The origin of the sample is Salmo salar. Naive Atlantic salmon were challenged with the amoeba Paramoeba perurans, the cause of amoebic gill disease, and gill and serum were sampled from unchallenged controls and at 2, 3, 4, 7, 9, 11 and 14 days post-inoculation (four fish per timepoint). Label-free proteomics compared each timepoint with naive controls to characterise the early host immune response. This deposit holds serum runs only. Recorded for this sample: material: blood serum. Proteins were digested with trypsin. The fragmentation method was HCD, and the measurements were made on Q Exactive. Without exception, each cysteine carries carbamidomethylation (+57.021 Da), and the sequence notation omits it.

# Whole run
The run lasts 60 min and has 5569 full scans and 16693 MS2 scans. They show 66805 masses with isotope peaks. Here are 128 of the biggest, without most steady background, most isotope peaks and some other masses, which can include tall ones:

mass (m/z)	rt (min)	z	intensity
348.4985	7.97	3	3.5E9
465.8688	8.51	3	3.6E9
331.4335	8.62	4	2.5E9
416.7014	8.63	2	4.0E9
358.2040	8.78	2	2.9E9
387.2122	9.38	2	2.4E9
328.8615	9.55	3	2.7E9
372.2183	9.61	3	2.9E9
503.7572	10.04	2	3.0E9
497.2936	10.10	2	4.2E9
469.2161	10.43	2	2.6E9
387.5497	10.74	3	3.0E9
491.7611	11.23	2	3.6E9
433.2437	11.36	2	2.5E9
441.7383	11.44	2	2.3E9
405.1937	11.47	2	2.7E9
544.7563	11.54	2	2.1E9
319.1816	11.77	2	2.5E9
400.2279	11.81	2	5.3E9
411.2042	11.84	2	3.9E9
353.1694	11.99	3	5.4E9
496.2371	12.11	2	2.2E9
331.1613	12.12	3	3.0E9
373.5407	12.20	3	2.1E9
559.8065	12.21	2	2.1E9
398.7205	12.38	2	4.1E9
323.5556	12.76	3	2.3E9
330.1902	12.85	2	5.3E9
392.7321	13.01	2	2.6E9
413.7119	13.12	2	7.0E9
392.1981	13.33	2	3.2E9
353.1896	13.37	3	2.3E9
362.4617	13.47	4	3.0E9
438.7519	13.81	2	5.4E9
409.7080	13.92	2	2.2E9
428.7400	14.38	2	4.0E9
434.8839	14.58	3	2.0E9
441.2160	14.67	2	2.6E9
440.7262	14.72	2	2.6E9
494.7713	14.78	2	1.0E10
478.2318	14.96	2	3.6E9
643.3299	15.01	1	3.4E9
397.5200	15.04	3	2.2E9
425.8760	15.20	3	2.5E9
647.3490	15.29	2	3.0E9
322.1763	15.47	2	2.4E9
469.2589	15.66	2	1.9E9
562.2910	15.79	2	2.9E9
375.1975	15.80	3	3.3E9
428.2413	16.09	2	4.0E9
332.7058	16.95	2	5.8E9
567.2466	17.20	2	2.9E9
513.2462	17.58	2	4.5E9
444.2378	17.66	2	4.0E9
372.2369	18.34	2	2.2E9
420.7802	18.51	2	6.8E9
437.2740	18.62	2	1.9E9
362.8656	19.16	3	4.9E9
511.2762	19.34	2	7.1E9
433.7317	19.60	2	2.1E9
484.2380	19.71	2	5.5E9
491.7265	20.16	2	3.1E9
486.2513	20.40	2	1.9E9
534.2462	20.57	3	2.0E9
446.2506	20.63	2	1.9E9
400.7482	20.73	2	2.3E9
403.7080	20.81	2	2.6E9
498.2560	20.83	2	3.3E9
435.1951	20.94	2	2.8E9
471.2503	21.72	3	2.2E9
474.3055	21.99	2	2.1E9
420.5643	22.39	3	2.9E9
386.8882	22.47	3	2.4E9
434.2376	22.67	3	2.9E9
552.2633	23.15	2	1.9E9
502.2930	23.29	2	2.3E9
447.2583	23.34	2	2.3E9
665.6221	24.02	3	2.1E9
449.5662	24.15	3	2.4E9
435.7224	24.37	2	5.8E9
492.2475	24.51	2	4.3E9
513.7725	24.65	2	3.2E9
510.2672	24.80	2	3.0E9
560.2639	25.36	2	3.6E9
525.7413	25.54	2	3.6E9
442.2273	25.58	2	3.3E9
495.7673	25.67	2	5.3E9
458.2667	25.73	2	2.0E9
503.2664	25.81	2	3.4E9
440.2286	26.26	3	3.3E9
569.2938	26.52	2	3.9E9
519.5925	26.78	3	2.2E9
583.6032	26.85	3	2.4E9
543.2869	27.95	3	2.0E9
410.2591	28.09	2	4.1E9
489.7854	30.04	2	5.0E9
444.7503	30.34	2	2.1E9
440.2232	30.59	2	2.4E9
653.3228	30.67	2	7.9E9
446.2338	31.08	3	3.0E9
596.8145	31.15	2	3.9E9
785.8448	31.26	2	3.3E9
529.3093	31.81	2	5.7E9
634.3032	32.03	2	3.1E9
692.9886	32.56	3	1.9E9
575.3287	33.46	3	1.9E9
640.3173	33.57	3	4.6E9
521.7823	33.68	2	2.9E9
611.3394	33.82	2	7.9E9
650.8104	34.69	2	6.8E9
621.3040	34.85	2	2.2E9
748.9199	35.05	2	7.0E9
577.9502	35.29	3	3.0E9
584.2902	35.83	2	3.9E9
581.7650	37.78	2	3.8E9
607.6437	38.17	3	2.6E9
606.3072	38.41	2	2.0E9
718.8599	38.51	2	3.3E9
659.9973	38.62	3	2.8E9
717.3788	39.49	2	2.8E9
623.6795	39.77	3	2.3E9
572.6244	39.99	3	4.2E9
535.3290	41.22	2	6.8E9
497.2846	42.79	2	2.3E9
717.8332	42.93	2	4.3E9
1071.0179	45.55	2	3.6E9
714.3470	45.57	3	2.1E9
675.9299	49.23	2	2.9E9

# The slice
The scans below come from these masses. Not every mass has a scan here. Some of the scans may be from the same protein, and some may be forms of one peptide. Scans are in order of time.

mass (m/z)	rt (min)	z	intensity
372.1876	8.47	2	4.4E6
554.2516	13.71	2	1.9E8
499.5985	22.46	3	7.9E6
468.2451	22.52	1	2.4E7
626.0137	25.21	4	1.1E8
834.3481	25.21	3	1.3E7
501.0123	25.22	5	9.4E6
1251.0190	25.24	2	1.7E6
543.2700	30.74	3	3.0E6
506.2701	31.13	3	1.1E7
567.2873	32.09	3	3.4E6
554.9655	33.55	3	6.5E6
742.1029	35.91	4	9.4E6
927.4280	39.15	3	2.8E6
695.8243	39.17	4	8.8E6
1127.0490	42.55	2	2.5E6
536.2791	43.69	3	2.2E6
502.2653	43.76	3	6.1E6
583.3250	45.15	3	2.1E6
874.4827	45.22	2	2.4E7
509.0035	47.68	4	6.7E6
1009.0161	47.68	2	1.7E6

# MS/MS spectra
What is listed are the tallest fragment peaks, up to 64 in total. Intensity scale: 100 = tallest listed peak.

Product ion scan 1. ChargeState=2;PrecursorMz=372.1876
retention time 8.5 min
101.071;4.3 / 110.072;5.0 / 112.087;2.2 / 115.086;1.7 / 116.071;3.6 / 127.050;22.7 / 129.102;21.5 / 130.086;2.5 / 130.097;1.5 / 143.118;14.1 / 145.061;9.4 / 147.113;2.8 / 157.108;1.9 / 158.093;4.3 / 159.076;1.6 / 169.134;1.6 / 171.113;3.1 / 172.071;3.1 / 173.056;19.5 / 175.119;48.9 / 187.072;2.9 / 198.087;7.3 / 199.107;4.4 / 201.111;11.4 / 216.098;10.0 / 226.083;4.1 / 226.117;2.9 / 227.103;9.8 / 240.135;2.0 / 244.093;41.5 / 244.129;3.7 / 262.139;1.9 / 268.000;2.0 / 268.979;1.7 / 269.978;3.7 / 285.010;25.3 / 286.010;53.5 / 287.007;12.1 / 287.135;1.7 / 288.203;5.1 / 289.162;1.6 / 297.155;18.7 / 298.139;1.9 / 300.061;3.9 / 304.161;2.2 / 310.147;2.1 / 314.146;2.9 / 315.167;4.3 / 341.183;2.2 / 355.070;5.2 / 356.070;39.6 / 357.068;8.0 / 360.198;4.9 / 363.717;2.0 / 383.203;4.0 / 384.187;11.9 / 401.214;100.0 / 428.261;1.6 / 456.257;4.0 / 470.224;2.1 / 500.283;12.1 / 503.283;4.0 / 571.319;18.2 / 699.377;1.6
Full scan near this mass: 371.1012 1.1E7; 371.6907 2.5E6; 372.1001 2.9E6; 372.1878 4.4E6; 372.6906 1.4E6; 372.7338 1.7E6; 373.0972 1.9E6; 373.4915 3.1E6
Sequence: GDAVPER (very high, 99%)
Interpreted peaks: 175.119 -> y1 +R, 304.161 -> y2 +E, 401.214 -> y3 +P, 500.283 -> y4 +V, 571.319 -> y5 +A, 173.056 -> b2 +GD, 244.093 -> b3 +A, 157.108 -> y1-18, 158.093 -> y1-17, 287.135 -> y2-17, 383.203 -> y3-18, 384.187 -> y3-17, 226.083 -> b3-18, 145.061 -> a2, 216.098 -> a3, 143.118 -> internal-AV-28, 159.076 -> internal-DA-28, 171.113 -> internal-AV, 187.072 -> internal-DA, 199.107 -> internal-PE-28, 227.103 -> internal-PE, 112.087 -> imm R-17

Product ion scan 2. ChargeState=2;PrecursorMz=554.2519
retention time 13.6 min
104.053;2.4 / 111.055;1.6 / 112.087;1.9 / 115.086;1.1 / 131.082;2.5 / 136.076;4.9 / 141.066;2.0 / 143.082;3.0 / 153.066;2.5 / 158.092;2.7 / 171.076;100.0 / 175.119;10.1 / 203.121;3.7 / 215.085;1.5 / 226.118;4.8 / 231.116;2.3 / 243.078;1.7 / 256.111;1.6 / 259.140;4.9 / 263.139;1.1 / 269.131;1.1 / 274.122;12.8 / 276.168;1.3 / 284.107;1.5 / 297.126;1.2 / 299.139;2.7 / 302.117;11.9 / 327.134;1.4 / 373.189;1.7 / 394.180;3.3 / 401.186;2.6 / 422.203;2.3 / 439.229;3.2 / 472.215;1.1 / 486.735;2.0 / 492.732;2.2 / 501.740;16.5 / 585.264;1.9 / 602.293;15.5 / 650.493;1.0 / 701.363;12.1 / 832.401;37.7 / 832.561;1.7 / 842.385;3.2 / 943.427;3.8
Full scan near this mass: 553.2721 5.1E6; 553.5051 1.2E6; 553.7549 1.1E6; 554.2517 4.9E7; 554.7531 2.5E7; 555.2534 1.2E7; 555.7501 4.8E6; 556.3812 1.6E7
Sequence: unknown

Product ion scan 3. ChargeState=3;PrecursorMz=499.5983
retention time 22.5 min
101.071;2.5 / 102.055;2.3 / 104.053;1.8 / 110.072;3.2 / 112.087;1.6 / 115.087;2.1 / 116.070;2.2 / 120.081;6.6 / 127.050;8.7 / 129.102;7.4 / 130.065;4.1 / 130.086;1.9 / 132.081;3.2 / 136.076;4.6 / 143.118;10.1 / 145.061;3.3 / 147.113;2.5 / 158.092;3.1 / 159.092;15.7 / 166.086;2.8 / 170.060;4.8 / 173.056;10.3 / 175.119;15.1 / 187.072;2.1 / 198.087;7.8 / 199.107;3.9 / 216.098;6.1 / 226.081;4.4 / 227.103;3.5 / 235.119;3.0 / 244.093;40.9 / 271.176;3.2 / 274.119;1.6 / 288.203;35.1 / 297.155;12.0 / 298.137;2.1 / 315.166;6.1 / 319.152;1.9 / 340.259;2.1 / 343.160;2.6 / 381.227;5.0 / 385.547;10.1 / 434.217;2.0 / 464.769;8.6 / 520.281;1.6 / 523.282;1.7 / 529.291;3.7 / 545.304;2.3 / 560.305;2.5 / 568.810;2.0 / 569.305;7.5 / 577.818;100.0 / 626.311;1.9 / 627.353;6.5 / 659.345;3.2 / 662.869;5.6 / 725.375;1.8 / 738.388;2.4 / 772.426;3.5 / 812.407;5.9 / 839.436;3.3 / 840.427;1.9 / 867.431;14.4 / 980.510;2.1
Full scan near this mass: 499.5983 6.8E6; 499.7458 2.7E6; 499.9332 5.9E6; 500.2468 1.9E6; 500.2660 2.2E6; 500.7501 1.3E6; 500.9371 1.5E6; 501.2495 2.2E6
Compared with scan 1, this peptide measures about 753.41 Da heavier. Shared peaks include scan 1's b2, b3 and y1.
Sequence: GDAVPERLNGAEIR (very high, 99%)
Interpreted peaks: 175.119 -> y1 +R, 288.203 -> y2 +I, 545.304 -> y5 +GAE, 659.345 -> y6 +N, 772.426 -> y7 +L, 464.769 -> y8^2 +R, 529.291 -> y9^2 +E, 577.818 -> y10^2 +P, 627.353 -> y11^2 +V, 662.869 -> y12^2 +A, 173.056 -> b2 +GD, 244.093 -> b3 +A, 343.160 -> b4 +V, 158.092 -> y1-17, 271.176 -> y2-17, 520.281 -> y9-18^2, 568.810 -> y10-18^2, 569.305 -> y10-17^2, 226.081 -> b3-18, 145.061 -> a2, 216.098 -> a3, 315.166 -> a4, 187.072 -> internal-DA, 199.107 -> internal-PE-28, 227.103 -> internal-PE, 102.055 -> imm E, 112.087 -> imm R-17
Likely interfering peptide: WSVNMPHK, charge 2, m/z 499.75; its peaks: 147.113 -> y1, 274.119 -> b2, 381.227 -> y3, 626.311 -> y5, 725.375 -> y6, 812.407 -> y7

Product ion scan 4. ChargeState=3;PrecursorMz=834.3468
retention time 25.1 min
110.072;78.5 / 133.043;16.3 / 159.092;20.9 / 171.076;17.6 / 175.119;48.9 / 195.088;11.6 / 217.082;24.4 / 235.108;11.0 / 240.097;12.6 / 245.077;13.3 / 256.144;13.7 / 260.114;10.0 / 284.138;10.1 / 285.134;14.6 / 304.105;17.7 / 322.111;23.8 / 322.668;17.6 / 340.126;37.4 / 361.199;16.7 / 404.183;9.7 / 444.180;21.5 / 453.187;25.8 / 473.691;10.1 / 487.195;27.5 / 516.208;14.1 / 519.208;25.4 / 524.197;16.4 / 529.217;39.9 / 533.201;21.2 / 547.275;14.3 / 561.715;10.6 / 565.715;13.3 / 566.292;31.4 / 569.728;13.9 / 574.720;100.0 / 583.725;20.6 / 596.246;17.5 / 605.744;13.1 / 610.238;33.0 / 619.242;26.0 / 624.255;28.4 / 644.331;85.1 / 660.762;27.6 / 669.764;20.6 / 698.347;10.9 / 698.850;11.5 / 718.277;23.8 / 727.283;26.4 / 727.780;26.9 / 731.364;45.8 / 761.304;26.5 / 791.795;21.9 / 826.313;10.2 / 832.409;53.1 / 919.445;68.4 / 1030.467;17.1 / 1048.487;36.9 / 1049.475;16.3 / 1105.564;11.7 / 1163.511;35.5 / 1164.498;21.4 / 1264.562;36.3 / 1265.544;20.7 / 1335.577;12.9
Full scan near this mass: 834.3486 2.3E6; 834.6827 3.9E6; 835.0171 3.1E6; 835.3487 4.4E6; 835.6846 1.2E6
Sequence: DSHFHHGSCTATDESTSPWWR (very high, 99%)
Interpreted peaks: 175.119 -> y1 +R, 361.199 -> y2 +W, 547.275 -> y3 +W, 644.331 -> y4 +P, 322.668 -> y4^2, 731.364 -> y5 +S, 832.409 -> y6 +T, 919.445 -> y7 +S, 1048.487 -> y8 +E, 1163.511 -> y9 +D, 1264.562 -> y10 +T, 340.126 -> b3 +DSH, 487.195 -> b4 +F, 624.255 -> b5 +H, 761.304 -> b6 +H, 453.187 -> b8^2 +GS, 533.201 -> b9^2 +C, 583.725 -> b10^2 +T, 619.242 -> b11^2 +A, 669.764 -> b12^2 +T, 727.283 -> b13^2 +D, 791.795 -> b14^2 +E, 1030.467 -> y8-18, 322.111 -> b3-18, 444.180 -> b8-18^2, 524.197 -> b9-18^2, 574.720 -> b10-18^2, 610.238 -> b11-18^2, 660.762 -> b12-18^2, 718.277 -> b13-18^2, 826.313 -> b15-18^2, 195.088 -> internal-HG, 217.082 -> internal-TD, 245.077 -> internal-DE, 256.144 -> internal-PW-28, 284.138 -> internal-PW, 285.134 -> internal-HF, 110.072 -> imm H, 133.043 -> imm C(cam), 159.092 -> imm W, 727.780 -> b13^2+i

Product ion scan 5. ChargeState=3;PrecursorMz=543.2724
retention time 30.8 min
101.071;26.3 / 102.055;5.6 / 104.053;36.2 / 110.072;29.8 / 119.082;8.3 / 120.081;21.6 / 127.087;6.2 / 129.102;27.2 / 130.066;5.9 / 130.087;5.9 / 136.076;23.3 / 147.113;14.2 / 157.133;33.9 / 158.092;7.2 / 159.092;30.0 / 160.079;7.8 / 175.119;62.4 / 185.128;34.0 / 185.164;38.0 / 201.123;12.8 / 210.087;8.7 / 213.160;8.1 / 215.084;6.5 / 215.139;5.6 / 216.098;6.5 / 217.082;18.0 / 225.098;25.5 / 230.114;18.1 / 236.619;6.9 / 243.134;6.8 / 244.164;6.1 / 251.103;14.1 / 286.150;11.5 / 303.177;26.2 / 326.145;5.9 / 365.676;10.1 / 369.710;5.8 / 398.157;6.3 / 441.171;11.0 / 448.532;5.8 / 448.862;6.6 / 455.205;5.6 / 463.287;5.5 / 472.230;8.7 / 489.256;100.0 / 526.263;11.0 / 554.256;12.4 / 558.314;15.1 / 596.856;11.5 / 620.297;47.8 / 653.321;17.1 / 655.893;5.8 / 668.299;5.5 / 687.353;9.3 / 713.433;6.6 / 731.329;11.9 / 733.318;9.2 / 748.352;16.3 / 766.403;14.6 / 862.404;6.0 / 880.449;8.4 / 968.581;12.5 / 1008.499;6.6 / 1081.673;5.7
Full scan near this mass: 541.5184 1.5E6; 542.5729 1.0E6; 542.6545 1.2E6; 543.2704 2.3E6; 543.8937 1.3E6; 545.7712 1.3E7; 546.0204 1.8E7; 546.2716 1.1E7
Sequence: VLSHTDLNQMWQR (very high, 99%)
Interpreted peaks: 175.119 -> y1 +R, 303.177 -> y2 +Q, 489.256 -> y3 +W, 620.297 -> y4 +M, 748.352 -> y5 +Q, 862.404 -> y6 +N, 213.160 -> b2 +VL, 653.321 -> b6, 766.403 -> b7 +L, 880.449 -> b8 +N, 1008.499 -> b9 +Q, 158.092 -> y1-17, 286.150 -> y2-17, 472.230 -> y3-17, 236.619 -> y3-17^2, 731.329 -> y5-17, 185.164 -> a2, 201.123 -> internal-LS, 217.082 -> internal-TD, 225.098 -> internal-SH, 326.145 -> internal-SHT, 441.171 -> internal-SHTD, 101.071 -> imm Q, 104.053 -> imm M, 110.072 -> imm H, 159.092 -> imm W

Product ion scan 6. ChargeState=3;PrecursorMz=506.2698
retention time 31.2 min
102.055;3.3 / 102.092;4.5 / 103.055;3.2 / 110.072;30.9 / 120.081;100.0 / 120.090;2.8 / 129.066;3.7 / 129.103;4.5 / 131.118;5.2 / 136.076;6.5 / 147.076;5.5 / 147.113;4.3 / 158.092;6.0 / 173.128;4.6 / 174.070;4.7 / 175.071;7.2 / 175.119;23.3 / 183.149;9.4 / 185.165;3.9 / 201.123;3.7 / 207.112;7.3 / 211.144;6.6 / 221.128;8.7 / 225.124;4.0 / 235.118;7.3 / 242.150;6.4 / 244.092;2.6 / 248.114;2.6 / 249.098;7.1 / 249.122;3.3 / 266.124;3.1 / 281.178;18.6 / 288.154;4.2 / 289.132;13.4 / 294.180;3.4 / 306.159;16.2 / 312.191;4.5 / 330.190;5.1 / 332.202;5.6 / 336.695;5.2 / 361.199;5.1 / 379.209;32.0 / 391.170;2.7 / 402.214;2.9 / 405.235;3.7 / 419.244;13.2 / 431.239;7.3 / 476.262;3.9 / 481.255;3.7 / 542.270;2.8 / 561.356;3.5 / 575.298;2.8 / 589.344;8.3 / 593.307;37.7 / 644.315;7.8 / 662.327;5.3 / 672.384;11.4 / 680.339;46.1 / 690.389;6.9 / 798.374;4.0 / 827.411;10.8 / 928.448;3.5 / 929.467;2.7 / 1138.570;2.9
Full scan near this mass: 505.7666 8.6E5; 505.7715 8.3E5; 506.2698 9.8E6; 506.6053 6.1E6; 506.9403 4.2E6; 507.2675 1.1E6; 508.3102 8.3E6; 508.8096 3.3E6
Sequence: LQHPLTFSSSIMR (very high, 99%)
Interpreted peaks: 175.119 -> y1 +R, 306.159 -> y2 +M, 419.244 -> y3 +I, 593.307 -> y5 +SS, 680.339 -> y6 +S, 827.411 -> y7 +F, 928.448 -> y8 +T, 242.150 -> b2 +LQ, 379.209 -> b3 +H, 476.262 -> b4 +P, 589.344 -> b5 +L, 690.389 -> b6 +T, 158.092 -> y1-17, 289.132 -> y2-17, 402.214 -> y3-17, 575.298 -> y5-18, 288.154 -> y5-18^2, 662.327 -> y6-18, 225.124 -> b2-17, 361.199 -> b3-18, 672.384 -> b6-18, 336.695 -> b6-18^2, 147.076 -> internal-SS-28, 173.128 -> internal-SI-28, 175.071 -> internal-SS, 183.149 -> internal-PL-28, 201.123 -> internal-SI, 211.144 -> internal-PL, 221.128 -> internal-TF-28, 235.118 -> internal-HP, 249.122 -> internal-TF, 266.124 -> internal-QH, 294.180 -> internal-PLT-18, 312.191 -> internal-PLT, 110.072 -> imm H, 120.081 -> imm F

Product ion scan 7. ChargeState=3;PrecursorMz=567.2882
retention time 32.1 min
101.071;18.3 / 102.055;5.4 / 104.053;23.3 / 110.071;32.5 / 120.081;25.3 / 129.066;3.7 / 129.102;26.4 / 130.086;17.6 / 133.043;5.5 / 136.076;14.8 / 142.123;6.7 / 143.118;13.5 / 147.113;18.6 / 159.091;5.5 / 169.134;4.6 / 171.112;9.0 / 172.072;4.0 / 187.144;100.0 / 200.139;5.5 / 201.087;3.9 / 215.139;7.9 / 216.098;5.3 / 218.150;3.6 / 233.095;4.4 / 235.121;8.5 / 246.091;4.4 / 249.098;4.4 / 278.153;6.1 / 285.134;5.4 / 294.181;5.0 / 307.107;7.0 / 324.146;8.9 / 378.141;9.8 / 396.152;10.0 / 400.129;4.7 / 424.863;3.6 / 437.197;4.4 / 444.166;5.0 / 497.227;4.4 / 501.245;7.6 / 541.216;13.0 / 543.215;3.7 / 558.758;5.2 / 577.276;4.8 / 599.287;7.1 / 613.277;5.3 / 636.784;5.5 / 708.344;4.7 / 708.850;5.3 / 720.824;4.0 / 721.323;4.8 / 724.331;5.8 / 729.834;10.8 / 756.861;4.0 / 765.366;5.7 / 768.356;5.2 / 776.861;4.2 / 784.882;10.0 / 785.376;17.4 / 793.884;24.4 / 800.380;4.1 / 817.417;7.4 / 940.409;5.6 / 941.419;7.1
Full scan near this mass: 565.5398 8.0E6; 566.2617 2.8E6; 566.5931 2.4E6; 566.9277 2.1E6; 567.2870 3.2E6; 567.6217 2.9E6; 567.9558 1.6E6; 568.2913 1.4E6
Sequence: IGNSLVDNGIHNPLAK plus a potassium ion in place of a proton (+37.956 Da), site not determined (low, 40%) / none of these (low, 60%)
Interpreted peaks: 147.113 -> y1 +K, 218.150 -> y2 +A, 558.758 -> y10^2, 708.344 -> y13^2 +SLV, 765.366 -> y14^2 +N, 793.884 -> y15^2 +G, 171.112 -> b2 +IG, 636.784 -> b12^2, 129.102 -> y1-18, 130.086 -> y1-17, 200.139 -> y2-18, 599.287 -> y11-18^2, 756.861 -> y14-17^2, 784.882 -> y15-18^2, 785.376 -> y15-17^2, 768.356 -> b15-18^2, 143.118 -> a2, 110.071 -> imm H, 708.850 -> y13^2+i

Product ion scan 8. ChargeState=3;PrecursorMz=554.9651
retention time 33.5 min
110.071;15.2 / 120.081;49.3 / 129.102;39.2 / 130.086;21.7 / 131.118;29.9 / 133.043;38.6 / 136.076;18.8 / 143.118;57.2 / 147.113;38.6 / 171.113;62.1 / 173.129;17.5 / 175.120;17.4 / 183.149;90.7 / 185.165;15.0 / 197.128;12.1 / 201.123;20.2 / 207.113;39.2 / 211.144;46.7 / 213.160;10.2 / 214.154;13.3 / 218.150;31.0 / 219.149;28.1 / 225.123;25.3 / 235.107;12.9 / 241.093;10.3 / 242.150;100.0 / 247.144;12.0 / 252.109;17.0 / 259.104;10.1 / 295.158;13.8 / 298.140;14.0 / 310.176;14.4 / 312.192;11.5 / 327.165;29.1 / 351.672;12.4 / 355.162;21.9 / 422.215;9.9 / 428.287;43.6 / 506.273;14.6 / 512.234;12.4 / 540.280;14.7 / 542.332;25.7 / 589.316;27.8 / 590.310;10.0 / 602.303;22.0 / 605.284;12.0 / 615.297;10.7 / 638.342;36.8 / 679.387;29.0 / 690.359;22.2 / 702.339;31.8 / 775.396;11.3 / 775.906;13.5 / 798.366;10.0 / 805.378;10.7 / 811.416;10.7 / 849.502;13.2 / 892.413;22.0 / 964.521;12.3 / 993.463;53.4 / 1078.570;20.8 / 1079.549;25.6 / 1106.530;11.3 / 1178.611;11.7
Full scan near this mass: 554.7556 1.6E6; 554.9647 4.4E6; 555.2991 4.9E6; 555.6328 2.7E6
Sequence: IGNSLVDN[Deamidated]GIHNPLAK (very high, 99%)
Interpreted peaks: 147.113 -> y1 +K, 218.150 -> y2 +A, 428.287 -> y4 +PL, 542.332 -> y5 +N, 679.387 -> y6 +H, 849.502 -> y8 +GI, 964.521 -> y9 +N[Deamidated], 1079.549 -> y10 +D, 540.280 -> y10^2, 1178.611 -> y11 +V, 775.396 -> y15^2, 171.113 -> b2 +IG, 129.102 -> y1-18, 130.086 -> y1-17, 201.123 -> y2-17, 355.162 -> b4-17, 143.118 -> a2, 241.093 -> internal-GNS-18, 259.104 -> internal-GNS, 422.215 -> internal-GIHN, 110.071 -> imm H

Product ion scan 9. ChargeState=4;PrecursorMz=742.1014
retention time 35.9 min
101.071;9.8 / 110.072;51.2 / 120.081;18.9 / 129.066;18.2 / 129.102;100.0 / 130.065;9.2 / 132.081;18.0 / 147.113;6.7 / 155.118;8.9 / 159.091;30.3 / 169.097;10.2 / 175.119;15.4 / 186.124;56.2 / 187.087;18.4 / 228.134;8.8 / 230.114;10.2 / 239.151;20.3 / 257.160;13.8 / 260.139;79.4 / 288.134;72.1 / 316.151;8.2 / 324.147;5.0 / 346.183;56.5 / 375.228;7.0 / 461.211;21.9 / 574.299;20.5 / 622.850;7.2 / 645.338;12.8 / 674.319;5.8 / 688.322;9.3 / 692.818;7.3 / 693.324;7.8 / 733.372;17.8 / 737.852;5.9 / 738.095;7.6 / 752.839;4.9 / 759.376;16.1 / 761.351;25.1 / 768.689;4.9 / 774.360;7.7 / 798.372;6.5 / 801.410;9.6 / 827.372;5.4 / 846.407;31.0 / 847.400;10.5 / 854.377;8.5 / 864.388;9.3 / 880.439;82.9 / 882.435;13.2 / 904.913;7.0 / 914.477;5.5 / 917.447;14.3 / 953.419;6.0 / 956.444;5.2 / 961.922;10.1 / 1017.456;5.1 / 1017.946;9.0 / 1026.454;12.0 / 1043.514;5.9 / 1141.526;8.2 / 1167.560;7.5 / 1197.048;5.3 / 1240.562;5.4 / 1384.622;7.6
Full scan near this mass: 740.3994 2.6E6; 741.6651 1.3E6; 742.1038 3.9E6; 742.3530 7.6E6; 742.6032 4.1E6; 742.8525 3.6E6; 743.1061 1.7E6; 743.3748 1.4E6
Sequence: GKATQSDLIENTWHGWSHASNAIDGNR (very high, 99%)
Interpreted peaks: 175.119 -> y1 +R, 346.183 -> y3 +GN, 461.211 -> y4 +D, 574.299 -> y5 +I, 645.338 -> y6 +A, 759.376 -> y7 +N, 846.407 -> y8 +S, 917.447 -> y9 +A, 1141.526 -> y11 +SH, 1384.622 -> y13 +GW, 692.818 -> y13^2, 761.351 -> y14^2 +H, 854.377 -> y15^2 +W, 904.913 -> y16^2 +T, 961.922 -> y17^2 +N, 1026.454 -> y18^2 +E, 1197.048 -> y21^2 +DLI, 798.372 -> y21^3, 1240.562 -> y22^2 +S, 827.372 -> y22^3, 186.124 -> b2 +GK, 257.160 -> b3 +A, 688.322 -> b7, 801.410 -> b8 +L, 914.477 -> b9 +I, 956.444 -> b17^2, 774.360 -> b21^3, 752.839 -> y14-17^2, 953.419 -> y17-17^2, 1017.456 -> y18-18^2, 1017.946 -> y18-17^2, 169.097 -> b2-17, 239.151 -> b3-18, 120.081 -> b3-18^2, 737.852 -> precursor-17^4, 230.114 -> internal-TQ, 260.139 -> internal-TW-28, 288.134 -> internal-TW, 316.151 -> internal-SDL, 324.147 -> internal-WH, 101.071 -> imm Q, 110.072 -> imm H, 159.091 -> imm W, 693.324 -> y13^2+i

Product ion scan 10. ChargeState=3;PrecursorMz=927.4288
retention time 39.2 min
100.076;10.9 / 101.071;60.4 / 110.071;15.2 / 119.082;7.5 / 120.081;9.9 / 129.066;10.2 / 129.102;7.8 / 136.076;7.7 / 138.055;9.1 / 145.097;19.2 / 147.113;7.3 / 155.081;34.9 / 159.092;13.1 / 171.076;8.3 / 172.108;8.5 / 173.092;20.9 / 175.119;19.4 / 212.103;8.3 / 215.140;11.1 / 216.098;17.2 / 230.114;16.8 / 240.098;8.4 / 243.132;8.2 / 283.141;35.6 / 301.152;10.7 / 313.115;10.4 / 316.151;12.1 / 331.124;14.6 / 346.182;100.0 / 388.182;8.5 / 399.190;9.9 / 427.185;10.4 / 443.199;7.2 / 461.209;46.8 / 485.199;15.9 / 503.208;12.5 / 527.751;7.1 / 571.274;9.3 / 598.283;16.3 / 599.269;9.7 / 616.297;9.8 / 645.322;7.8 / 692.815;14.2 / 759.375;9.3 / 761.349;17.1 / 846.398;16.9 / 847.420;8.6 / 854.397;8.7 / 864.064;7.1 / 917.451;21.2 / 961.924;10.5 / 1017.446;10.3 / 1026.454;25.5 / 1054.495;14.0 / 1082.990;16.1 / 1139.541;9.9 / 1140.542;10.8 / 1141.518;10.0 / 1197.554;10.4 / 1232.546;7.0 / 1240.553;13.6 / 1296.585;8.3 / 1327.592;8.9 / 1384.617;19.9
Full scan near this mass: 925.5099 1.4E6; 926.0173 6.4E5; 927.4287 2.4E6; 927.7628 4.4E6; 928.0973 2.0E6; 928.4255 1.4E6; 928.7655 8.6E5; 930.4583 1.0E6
Against scan 9, the neutral mass is about 185.11 Da lighter. Recurring here: scan 9's y9, y11, y13, y13^2, y14^2, y17^2, y18^2 and y22^2. Shifted by that mass: scan 9's b7 to 503.208 (b5 here), b8 to 616.297 (b6 here).
Sequence: ATQSDLIENTWHGWSHASNAIDGNR (very high, 99%)
Interpreted peaks: 175.119 -> y1 +R, 346.182 -> y3 +GN, 461.209 -> y4 +D, 645.322 -> y6 +AI, 759.375 -> y7 +N, 846.398 -> y8 +S, 917.451 -> y9 +A, 1054.495 -> y10 +H, 527.751 -> y10^2, 1141.518 -> y11 +S, 571.274 -> y11^2, 1327.592 -> y12 +W, 1384.617 -> y13 +G, 692.815 -> y13^2, 761.349 -> y14^2 +H, 854.397 -> y15^2 +W, 961.924 -> y17^2 +NT, 1026.454 -> y18^2 +E, 1082.990 -> y19^2 +I, 1139.541 -> y20^2 +L, 1240.553 -> y22^2 +SD, 173.092 -> b2 +AT, 301.152 -> b3 +Q, 388.182 -> b4 +S, 503.208 -> b5 +D, 616.297 -> b6 +L, 443.199 -> y4-18, 1017.446 -> y18-18^2, 155.081 -> b2-18, 283.141 -> b3-18, 485.199 -> b5-18, 598.283 -> b6-18, 599.269 -> b6-17, 145.097 -> a2, 212.103 -> internal-TQ-18, 215.140 -> internal-IE-28, 216.098 -> internal-QS, 230.114 -> internal-TQ, 243.132 -> internal-IE, 313.115 -> internal-QSD-18, 316.151 -> internal-SDL, 331.124 -> internal-QSD, 101.071 -> imm Q, 110.071 -> imm H, 159.092 -> imm W

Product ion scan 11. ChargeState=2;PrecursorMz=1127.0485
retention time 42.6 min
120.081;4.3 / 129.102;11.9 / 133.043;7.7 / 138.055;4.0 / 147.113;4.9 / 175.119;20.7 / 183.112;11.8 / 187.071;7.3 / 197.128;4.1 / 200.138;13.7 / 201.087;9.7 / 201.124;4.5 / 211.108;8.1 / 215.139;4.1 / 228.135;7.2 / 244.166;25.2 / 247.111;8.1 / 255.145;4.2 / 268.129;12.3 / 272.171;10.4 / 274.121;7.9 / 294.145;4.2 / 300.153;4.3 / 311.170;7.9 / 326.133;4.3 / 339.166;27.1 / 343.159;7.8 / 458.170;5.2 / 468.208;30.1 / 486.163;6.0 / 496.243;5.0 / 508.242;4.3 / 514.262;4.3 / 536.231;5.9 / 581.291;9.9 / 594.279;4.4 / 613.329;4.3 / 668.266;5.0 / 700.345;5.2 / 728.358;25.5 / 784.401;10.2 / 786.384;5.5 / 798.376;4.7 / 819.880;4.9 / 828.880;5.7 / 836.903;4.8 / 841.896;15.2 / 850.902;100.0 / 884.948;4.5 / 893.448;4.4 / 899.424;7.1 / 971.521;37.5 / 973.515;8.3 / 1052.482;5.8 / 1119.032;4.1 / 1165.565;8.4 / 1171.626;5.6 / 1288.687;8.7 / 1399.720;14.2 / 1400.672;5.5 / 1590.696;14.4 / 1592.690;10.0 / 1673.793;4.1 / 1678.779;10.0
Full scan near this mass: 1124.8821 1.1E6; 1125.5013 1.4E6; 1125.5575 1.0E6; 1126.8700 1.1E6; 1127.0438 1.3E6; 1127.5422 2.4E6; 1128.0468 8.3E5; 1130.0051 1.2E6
Sequence: LN[Ammonia-loss]GAEICIGDSLKDNGINNPR (moderate, 70%) / none of these (very low, 30%)
Interpreted peaks: 175.119 -> y1 +R, 272.171 -> y2 +P, 784.401 -> y7, 899.424 -> y8 +D, 700.345 -> y13^2, 836.903 -> y15^2 +CI, 893.448 -> y16^2 +I, 211.108 -> b2 +LN[Ammonia-loss], 268.129 -> b3 +G, 339.166 -> b4 +A, 468.208 -> b5 +E, 581.291 -> b6 +I, 255.145 -> y2-17, 183.112 -> a2, 311.170 -> a4, 133.043 -> imm C(cam)

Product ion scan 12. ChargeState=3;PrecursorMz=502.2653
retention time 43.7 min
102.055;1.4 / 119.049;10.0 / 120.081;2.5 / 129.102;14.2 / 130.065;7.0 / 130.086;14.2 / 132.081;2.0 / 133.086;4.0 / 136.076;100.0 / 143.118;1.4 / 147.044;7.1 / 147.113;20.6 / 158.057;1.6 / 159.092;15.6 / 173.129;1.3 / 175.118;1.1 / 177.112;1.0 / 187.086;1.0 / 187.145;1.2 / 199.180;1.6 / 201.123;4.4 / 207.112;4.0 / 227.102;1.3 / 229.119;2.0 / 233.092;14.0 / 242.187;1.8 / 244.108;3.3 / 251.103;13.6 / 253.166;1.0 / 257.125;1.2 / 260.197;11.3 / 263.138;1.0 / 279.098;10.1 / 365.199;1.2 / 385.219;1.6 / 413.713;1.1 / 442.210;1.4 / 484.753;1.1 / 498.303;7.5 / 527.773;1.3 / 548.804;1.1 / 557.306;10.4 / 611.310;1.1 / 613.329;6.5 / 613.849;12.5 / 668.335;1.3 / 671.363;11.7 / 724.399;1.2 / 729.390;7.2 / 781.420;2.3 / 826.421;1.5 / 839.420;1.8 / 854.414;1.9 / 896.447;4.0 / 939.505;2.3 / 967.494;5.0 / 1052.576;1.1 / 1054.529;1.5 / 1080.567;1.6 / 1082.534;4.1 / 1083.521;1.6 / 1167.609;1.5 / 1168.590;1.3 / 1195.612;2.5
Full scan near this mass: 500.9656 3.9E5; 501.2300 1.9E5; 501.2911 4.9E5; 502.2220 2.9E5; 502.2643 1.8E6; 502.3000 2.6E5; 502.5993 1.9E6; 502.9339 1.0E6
Sequence: YDILRDPEGWLK (very high, 99%)
Interpreted peaks: 147.113 -> y1 +K, 260.197 -> y2 +L, 729.390 -> y6, 365.199 -> y6^2, 557.306 -> y9^2 +LRD, 613.849 -> y10^2 +I, 671.363 -> y11^2 +D, 279.098 -> b2 +YD, 129.102 -> y1-18, 130.086 -> y1-17, 242.187 -> y2-18, 413.713 -> y7-18^2, 251.103 -> a2, 201.123 -> internal-DI-28, 227.102 -> internal-PE, 229.119 -> internal-DI, 244.108 -> internal-GW, 385.219 -> internal-LRD, 498.303 -> internal-DILR, 102.055 -> imm E, 136.076 -> imm Y, 159.092 -> imm W

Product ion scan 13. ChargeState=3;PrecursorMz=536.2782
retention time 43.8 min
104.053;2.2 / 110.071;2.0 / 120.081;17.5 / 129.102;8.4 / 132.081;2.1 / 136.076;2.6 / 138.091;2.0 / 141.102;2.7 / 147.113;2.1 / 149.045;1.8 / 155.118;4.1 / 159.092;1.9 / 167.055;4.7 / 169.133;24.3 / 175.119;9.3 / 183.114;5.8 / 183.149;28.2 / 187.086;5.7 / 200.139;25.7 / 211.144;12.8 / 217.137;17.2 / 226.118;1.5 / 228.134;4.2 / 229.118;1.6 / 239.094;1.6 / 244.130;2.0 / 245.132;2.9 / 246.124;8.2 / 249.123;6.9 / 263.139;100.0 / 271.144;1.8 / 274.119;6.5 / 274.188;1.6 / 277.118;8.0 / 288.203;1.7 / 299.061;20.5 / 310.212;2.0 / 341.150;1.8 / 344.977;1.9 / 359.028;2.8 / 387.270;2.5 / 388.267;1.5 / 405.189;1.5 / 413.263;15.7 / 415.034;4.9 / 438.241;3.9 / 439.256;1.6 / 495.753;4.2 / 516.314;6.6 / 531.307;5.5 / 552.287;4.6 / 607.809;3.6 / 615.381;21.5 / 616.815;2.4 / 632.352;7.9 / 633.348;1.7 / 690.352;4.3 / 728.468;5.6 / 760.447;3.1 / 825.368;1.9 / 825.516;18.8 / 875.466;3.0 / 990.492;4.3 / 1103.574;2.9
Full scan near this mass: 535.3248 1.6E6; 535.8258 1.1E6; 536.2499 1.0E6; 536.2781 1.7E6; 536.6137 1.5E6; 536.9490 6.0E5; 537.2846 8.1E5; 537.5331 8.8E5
Sequence: NLFEIDDKTGWIR (very high, 99%)
Interpreted peaks: 175.119 -> y1 +R, 288.203 -> y2 +I, 531.307 -> y4 +GW, 632.352 -> y5 +T, 760.447 -> y6 +K, 875.466 -> y7 +D, 438.241 -> y7^2, 990.492 -> y8 +D, 495.753 -> y8^2, 1103.574 -> y9 +I, 552.287 -> y9^2, 616.815 -> y10^2 +E, 690.352 -> y11^2 +F, 228.134 -> b2 +NL, 607.809 -> y10-18^2, 200.139 -> a2, 120.081 -> imm F, 159.092 -> imm W
Likely interfering peptide: LMPIVEIVR, charge 2, m/z 535.33; its peaks: 245.132 -> b2, 274.188 -> y2, 387.270 -> y3, 516.314 -> y4, 615.381 -> y5, 728.468 -> y6, 825.516 -> y7

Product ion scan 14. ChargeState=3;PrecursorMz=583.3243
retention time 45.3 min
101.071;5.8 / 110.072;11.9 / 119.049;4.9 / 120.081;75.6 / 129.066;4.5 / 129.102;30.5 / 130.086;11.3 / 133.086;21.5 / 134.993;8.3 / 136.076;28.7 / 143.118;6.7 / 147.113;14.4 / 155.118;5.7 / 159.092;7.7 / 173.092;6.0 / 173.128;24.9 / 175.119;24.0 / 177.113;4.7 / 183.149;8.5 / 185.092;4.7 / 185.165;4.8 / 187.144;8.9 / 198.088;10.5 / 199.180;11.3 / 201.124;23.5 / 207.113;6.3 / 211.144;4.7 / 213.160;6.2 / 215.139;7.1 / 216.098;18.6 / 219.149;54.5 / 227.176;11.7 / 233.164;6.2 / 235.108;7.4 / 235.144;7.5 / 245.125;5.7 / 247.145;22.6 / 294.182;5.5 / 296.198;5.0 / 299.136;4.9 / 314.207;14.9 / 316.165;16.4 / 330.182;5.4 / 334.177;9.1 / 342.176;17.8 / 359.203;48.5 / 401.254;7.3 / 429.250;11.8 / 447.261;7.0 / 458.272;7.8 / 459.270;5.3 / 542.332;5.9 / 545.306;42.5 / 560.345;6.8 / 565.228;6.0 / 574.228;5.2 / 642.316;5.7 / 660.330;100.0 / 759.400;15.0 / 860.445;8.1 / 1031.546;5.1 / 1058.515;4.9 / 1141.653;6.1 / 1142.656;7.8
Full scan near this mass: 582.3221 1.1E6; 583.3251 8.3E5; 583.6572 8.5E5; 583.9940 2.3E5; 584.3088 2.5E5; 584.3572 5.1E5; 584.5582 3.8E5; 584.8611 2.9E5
Sequence: VFSIIITNTVDSVPSR (very high, 99%)
Interpreted peaks: 175.119 -> y1 +R, 359.203 -> y3 +PS, 458.272 -> y4 +V, 545.306 -> y5 +S, 660.330 -> y6 +D, 759.400 -> y7 +V, 860.445 -> y8 +T, 247.145 -> b2 +VF, 334.177 -> b3 +S, 447.261 -> b4 +I, 560.345 -> b5 +I, 245.125 -> y2-17, 342.176 -> y3-17, 642.316 -> y6-18, 1058.515 -> y10-17, 316.165 -> b3-18, 429.250 -> b4-18, 542.332 -> b5-18, 219.149 -> a2, 173.128 -> internal-SI-28, 185.092 -> internal-PS, 187.144 -> internal-IT-28, 198.088 -> internal-TN-18, 199.180 -> internal-II-28, 201.124 -> internal-SI, 207.113 -> internal-FS-28, 215.139 -> internal-IT, 216.098 -> internal-TN, 227.176 -> internal-II, 235.108 -> internal-FS, 296.198 -> internal-SII-18, 314.207 -> internal-SII, 120.081 -> imm F

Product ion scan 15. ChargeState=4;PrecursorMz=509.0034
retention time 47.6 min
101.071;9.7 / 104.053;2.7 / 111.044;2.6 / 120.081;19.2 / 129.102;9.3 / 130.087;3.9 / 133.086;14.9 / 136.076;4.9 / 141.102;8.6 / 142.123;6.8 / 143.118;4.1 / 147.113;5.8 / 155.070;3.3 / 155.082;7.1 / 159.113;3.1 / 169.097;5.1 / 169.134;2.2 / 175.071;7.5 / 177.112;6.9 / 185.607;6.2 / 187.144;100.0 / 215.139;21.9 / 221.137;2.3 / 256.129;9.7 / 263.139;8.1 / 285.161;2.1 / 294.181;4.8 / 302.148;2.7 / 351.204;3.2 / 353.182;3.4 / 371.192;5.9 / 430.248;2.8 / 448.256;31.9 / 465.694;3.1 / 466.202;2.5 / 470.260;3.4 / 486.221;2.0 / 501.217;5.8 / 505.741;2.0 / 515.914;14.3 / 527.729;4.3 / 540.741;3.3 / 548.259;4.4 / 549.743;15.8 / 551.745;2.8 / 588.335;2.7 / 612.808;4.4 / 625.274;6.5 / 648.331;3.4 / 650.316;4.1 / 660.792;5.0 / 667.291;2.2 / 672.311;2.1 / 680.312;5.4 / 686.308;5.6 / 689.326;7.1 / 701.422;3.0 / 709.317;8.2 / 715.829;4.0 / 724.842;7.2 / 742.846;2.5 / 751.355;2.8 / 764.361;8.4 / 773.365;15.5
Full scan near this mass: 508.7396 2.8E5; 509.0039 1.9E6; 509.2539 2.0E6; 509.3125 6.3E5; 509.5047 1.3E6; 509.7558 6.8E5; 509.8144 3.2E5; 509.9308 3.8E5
Sequence: TISSVPAGSSLTLAFDPGFK and a calcium ion in place of two protons (+37.947 Da), position not fixed by the fragments (low, 40%) / none of these (low, 60%)
Interpreted peaks: 147.113 -> y1 +K, 294.181 -> y2 +F, 351.204 -> y3 +G, 448.256 -> y4 +P, 689.326 -> y13^2, 724.842 -> y14^2 +A, 773.365 -> y15^2 +P, 215.139 -> b2 +TI, 129.102 -> y1-18, 130.087 -> y1-17, 430.248 -> y4-18, 680.312 -> y13-18^2, 715.829 -> y14-18^2, 764.361 -> y15-18^2, 371.192 -> b4-18, 470.260 -> b5-18, 187.144 -> a2, 141.102 -> internal-PA-28, 155.082 -> internal-PG, 169.097 -> internal-PA, 175.071 -> internal-SS, 302.148 -> internal-PGF, 120.081 -> imm F

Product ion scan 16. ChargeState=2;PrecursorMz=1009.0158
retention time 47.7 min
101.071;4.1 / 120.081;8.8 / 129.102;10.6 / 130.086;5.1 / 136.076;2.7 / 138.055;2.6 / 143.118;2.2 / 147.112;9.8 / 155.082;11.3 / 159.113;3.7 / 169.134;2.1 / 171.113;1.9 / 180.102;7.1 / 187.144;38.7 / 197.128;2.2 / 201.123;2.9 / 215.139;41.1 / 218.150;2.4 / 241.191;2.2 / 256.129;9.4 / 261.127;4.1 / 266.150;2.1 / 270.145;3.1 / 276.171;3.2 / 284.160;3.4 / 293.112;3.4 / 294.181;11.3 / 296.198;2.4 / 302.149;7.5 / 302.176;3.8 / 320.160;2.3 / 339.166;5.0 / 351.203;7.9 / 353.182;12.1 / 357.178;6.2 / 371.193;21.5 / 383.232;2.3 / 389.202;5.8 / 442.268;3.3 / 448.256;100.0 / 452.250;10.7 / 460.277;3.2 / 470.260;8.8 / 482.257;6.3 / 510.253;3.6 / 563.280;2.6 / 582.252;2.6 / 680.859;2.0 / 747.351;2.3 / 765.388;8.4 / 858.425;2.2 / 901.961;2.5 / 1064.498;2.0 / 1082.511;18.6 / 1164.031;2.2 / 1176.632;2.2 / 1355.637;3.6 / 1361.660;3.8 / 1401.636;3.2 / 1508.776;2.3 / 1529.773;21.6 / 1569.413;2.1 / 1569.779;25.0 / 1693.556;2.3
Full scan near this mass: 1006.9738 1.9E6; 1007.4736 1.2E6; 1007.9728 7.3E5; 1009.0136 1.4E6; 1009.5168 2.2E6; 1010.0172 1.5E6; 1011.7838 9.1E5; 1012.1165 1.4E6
Sequence: TISSVPAGSSLTLAFDPGFK plus a sodium ion in place of a proton (+21.982 Da), site not determined (low, 40%) / none of these (low, 60%)
Interpreted peaks: 147.112 -> y1 +K, 294.181 -> y2 +F, 351.203 -> y3 +G, 448.256 -> y4 +P, 1361.660 -> y13, 1529.773 -> y15 +PA, 765.388 -> y15^2, 858.425 -> y17^2 +SV, 901.961 -> y18^2 +S, 215.139 -> b2 +TI, 302.176 -> b3 +S, 389.202 -> b4 +S, 1569.779 -> b16, 129.102 -> y1-18, 130.086 -> y1-17, 276.171 -> y2-18, 197.128 -> b2-18, 284.160 -> b3-18, 371.193 -> b4-18, 470.260 -> b5-18, 187.144 -> a2, 155.082 -> internal-PG, 201.123 -> internal-IS, 302.149 -> internal-PGF, 120.081 -> imm F

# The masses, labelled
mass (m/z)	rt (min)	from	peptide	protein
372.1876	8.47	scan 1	GDAVPER	Uncharacterized protein isoform X1 (A0A1S3NSH8)
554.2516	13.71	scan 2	unknown	-
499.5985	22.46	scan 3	GDAVPERLNGAEIR	Uncharacterized protein isoform X1 (A0A1S3NSH8)
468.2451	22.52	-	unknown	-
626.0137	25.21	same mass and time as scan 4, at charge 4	DSHFHHGSCTATDESTSPWWR	Uncharacterized protein isoform X1 (A0A1S3NSH8)
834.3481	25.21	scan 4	DSHFHHGSCTATDESTSPWWR	Uncharacterized protein isoform X1 (A0A1S3NSH8)
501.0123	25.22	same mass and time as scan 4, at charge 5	DSHFHHGSCTATDESTSPWWR	Uncharacterized protein isoform X1 (A0A1S3NSH8)
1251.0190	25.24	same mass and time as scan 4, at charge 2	DSHFHHGSCTATDESTSPWWR	Uncharacterized protein isoform X1 (A0A1S3NSH8)
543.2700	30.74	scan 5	VLSHTDLNQMWQR	Glutaminyl-peptide cyclotransferase (A0A1S3SNE3)
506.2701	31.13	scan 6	LQHPLTFSSSIMR	trypsin (A0ABM3EUG9)
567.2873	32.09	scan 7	IGNSLVDNGIHNPLAK with a potassium ion in place of a proton (+37.956 Da); the site is not settled (only a guess)	Uncharacterized protein isoform X1 (A0A1S3NSH8), if the peptide is right
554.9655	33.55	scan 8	IGNSLVDN[Deamidated]GIHNPLAK	Uncharacterized protein isoform X1 (A0A1S3NSH8)
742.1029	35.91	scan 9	GKATQSDLIENTWHGWSHASNAIDGNR	Uncharacterized protein isoform X1 (A0A1S3NSH8)
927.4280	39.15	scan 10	ATQSDLIENTWHGWSHASNAIDGNR	Uncharacterized protein isoform X1 (A0A1S3NSH8)
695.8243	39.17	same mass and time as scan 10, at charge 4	ATQSDLIENTWHGWSHASNAIDGNR	Uncharacterized protein isoform X1 (A0A1S3NSH8)
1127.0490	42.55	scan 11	LN[Ammonia-loss]GAEICIGDSLKDNGINNPR (uncertain)	Uncharacterized protein isoform X1 (A0A1S3NSH8), if the peptide is right
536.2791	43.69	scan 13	NLFEIDDKTGWIR	Cadherin-15 (A0A1S3PTJ3)
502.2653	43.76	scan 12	YDILRDPEGWLK	Cadherin-15 (A0A1S3PTJ3)
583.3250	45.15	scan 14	VFSIIITNTVDSVPSR	Uncharacterized protein isoform X1 (A0A1S3NSH8)
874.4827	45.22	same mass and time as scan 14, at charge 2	VFSIIITNTVDSVPSR	Uncharacterized protein isoform X1 (A0A1S3NSH8)
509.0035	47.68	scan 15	TISSVPAGSSLTLAFDPGFK + a calcium ion in place of two protons (+37.947 Da) (site open) (only a guess)	Uncharacterized protein isoform X1 (A0A1S3NSH8), if the peptide is right
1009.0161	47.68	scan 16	TISSVPAGSSLTLAFDPGFK, carrying a sodium ion in place of a proton (+21.982 Da) at an undetermined site (only a guess)	Uncharacterized protein isoform X1 (A0A1S3NSH8), if the peptide is right

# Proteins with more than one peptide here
- Scans 1, 3, 4, 8, 9, 10 and 14: 7 peptides of Uncharacterized protein isoform X1 (LOC106581121, A0A1S3NSH8). These scans cover residues 36-83, 101-130 and 238-253 of its 330 residues. Scans 7, 11, 15 and 16 may belong here too.
- Scans 12 and 13: 2 peptides of Cadherin-15 (LOC106587258, A0A1S3PTJ3). These scans cover residues 104-116 and 427-438 of its 811 residues.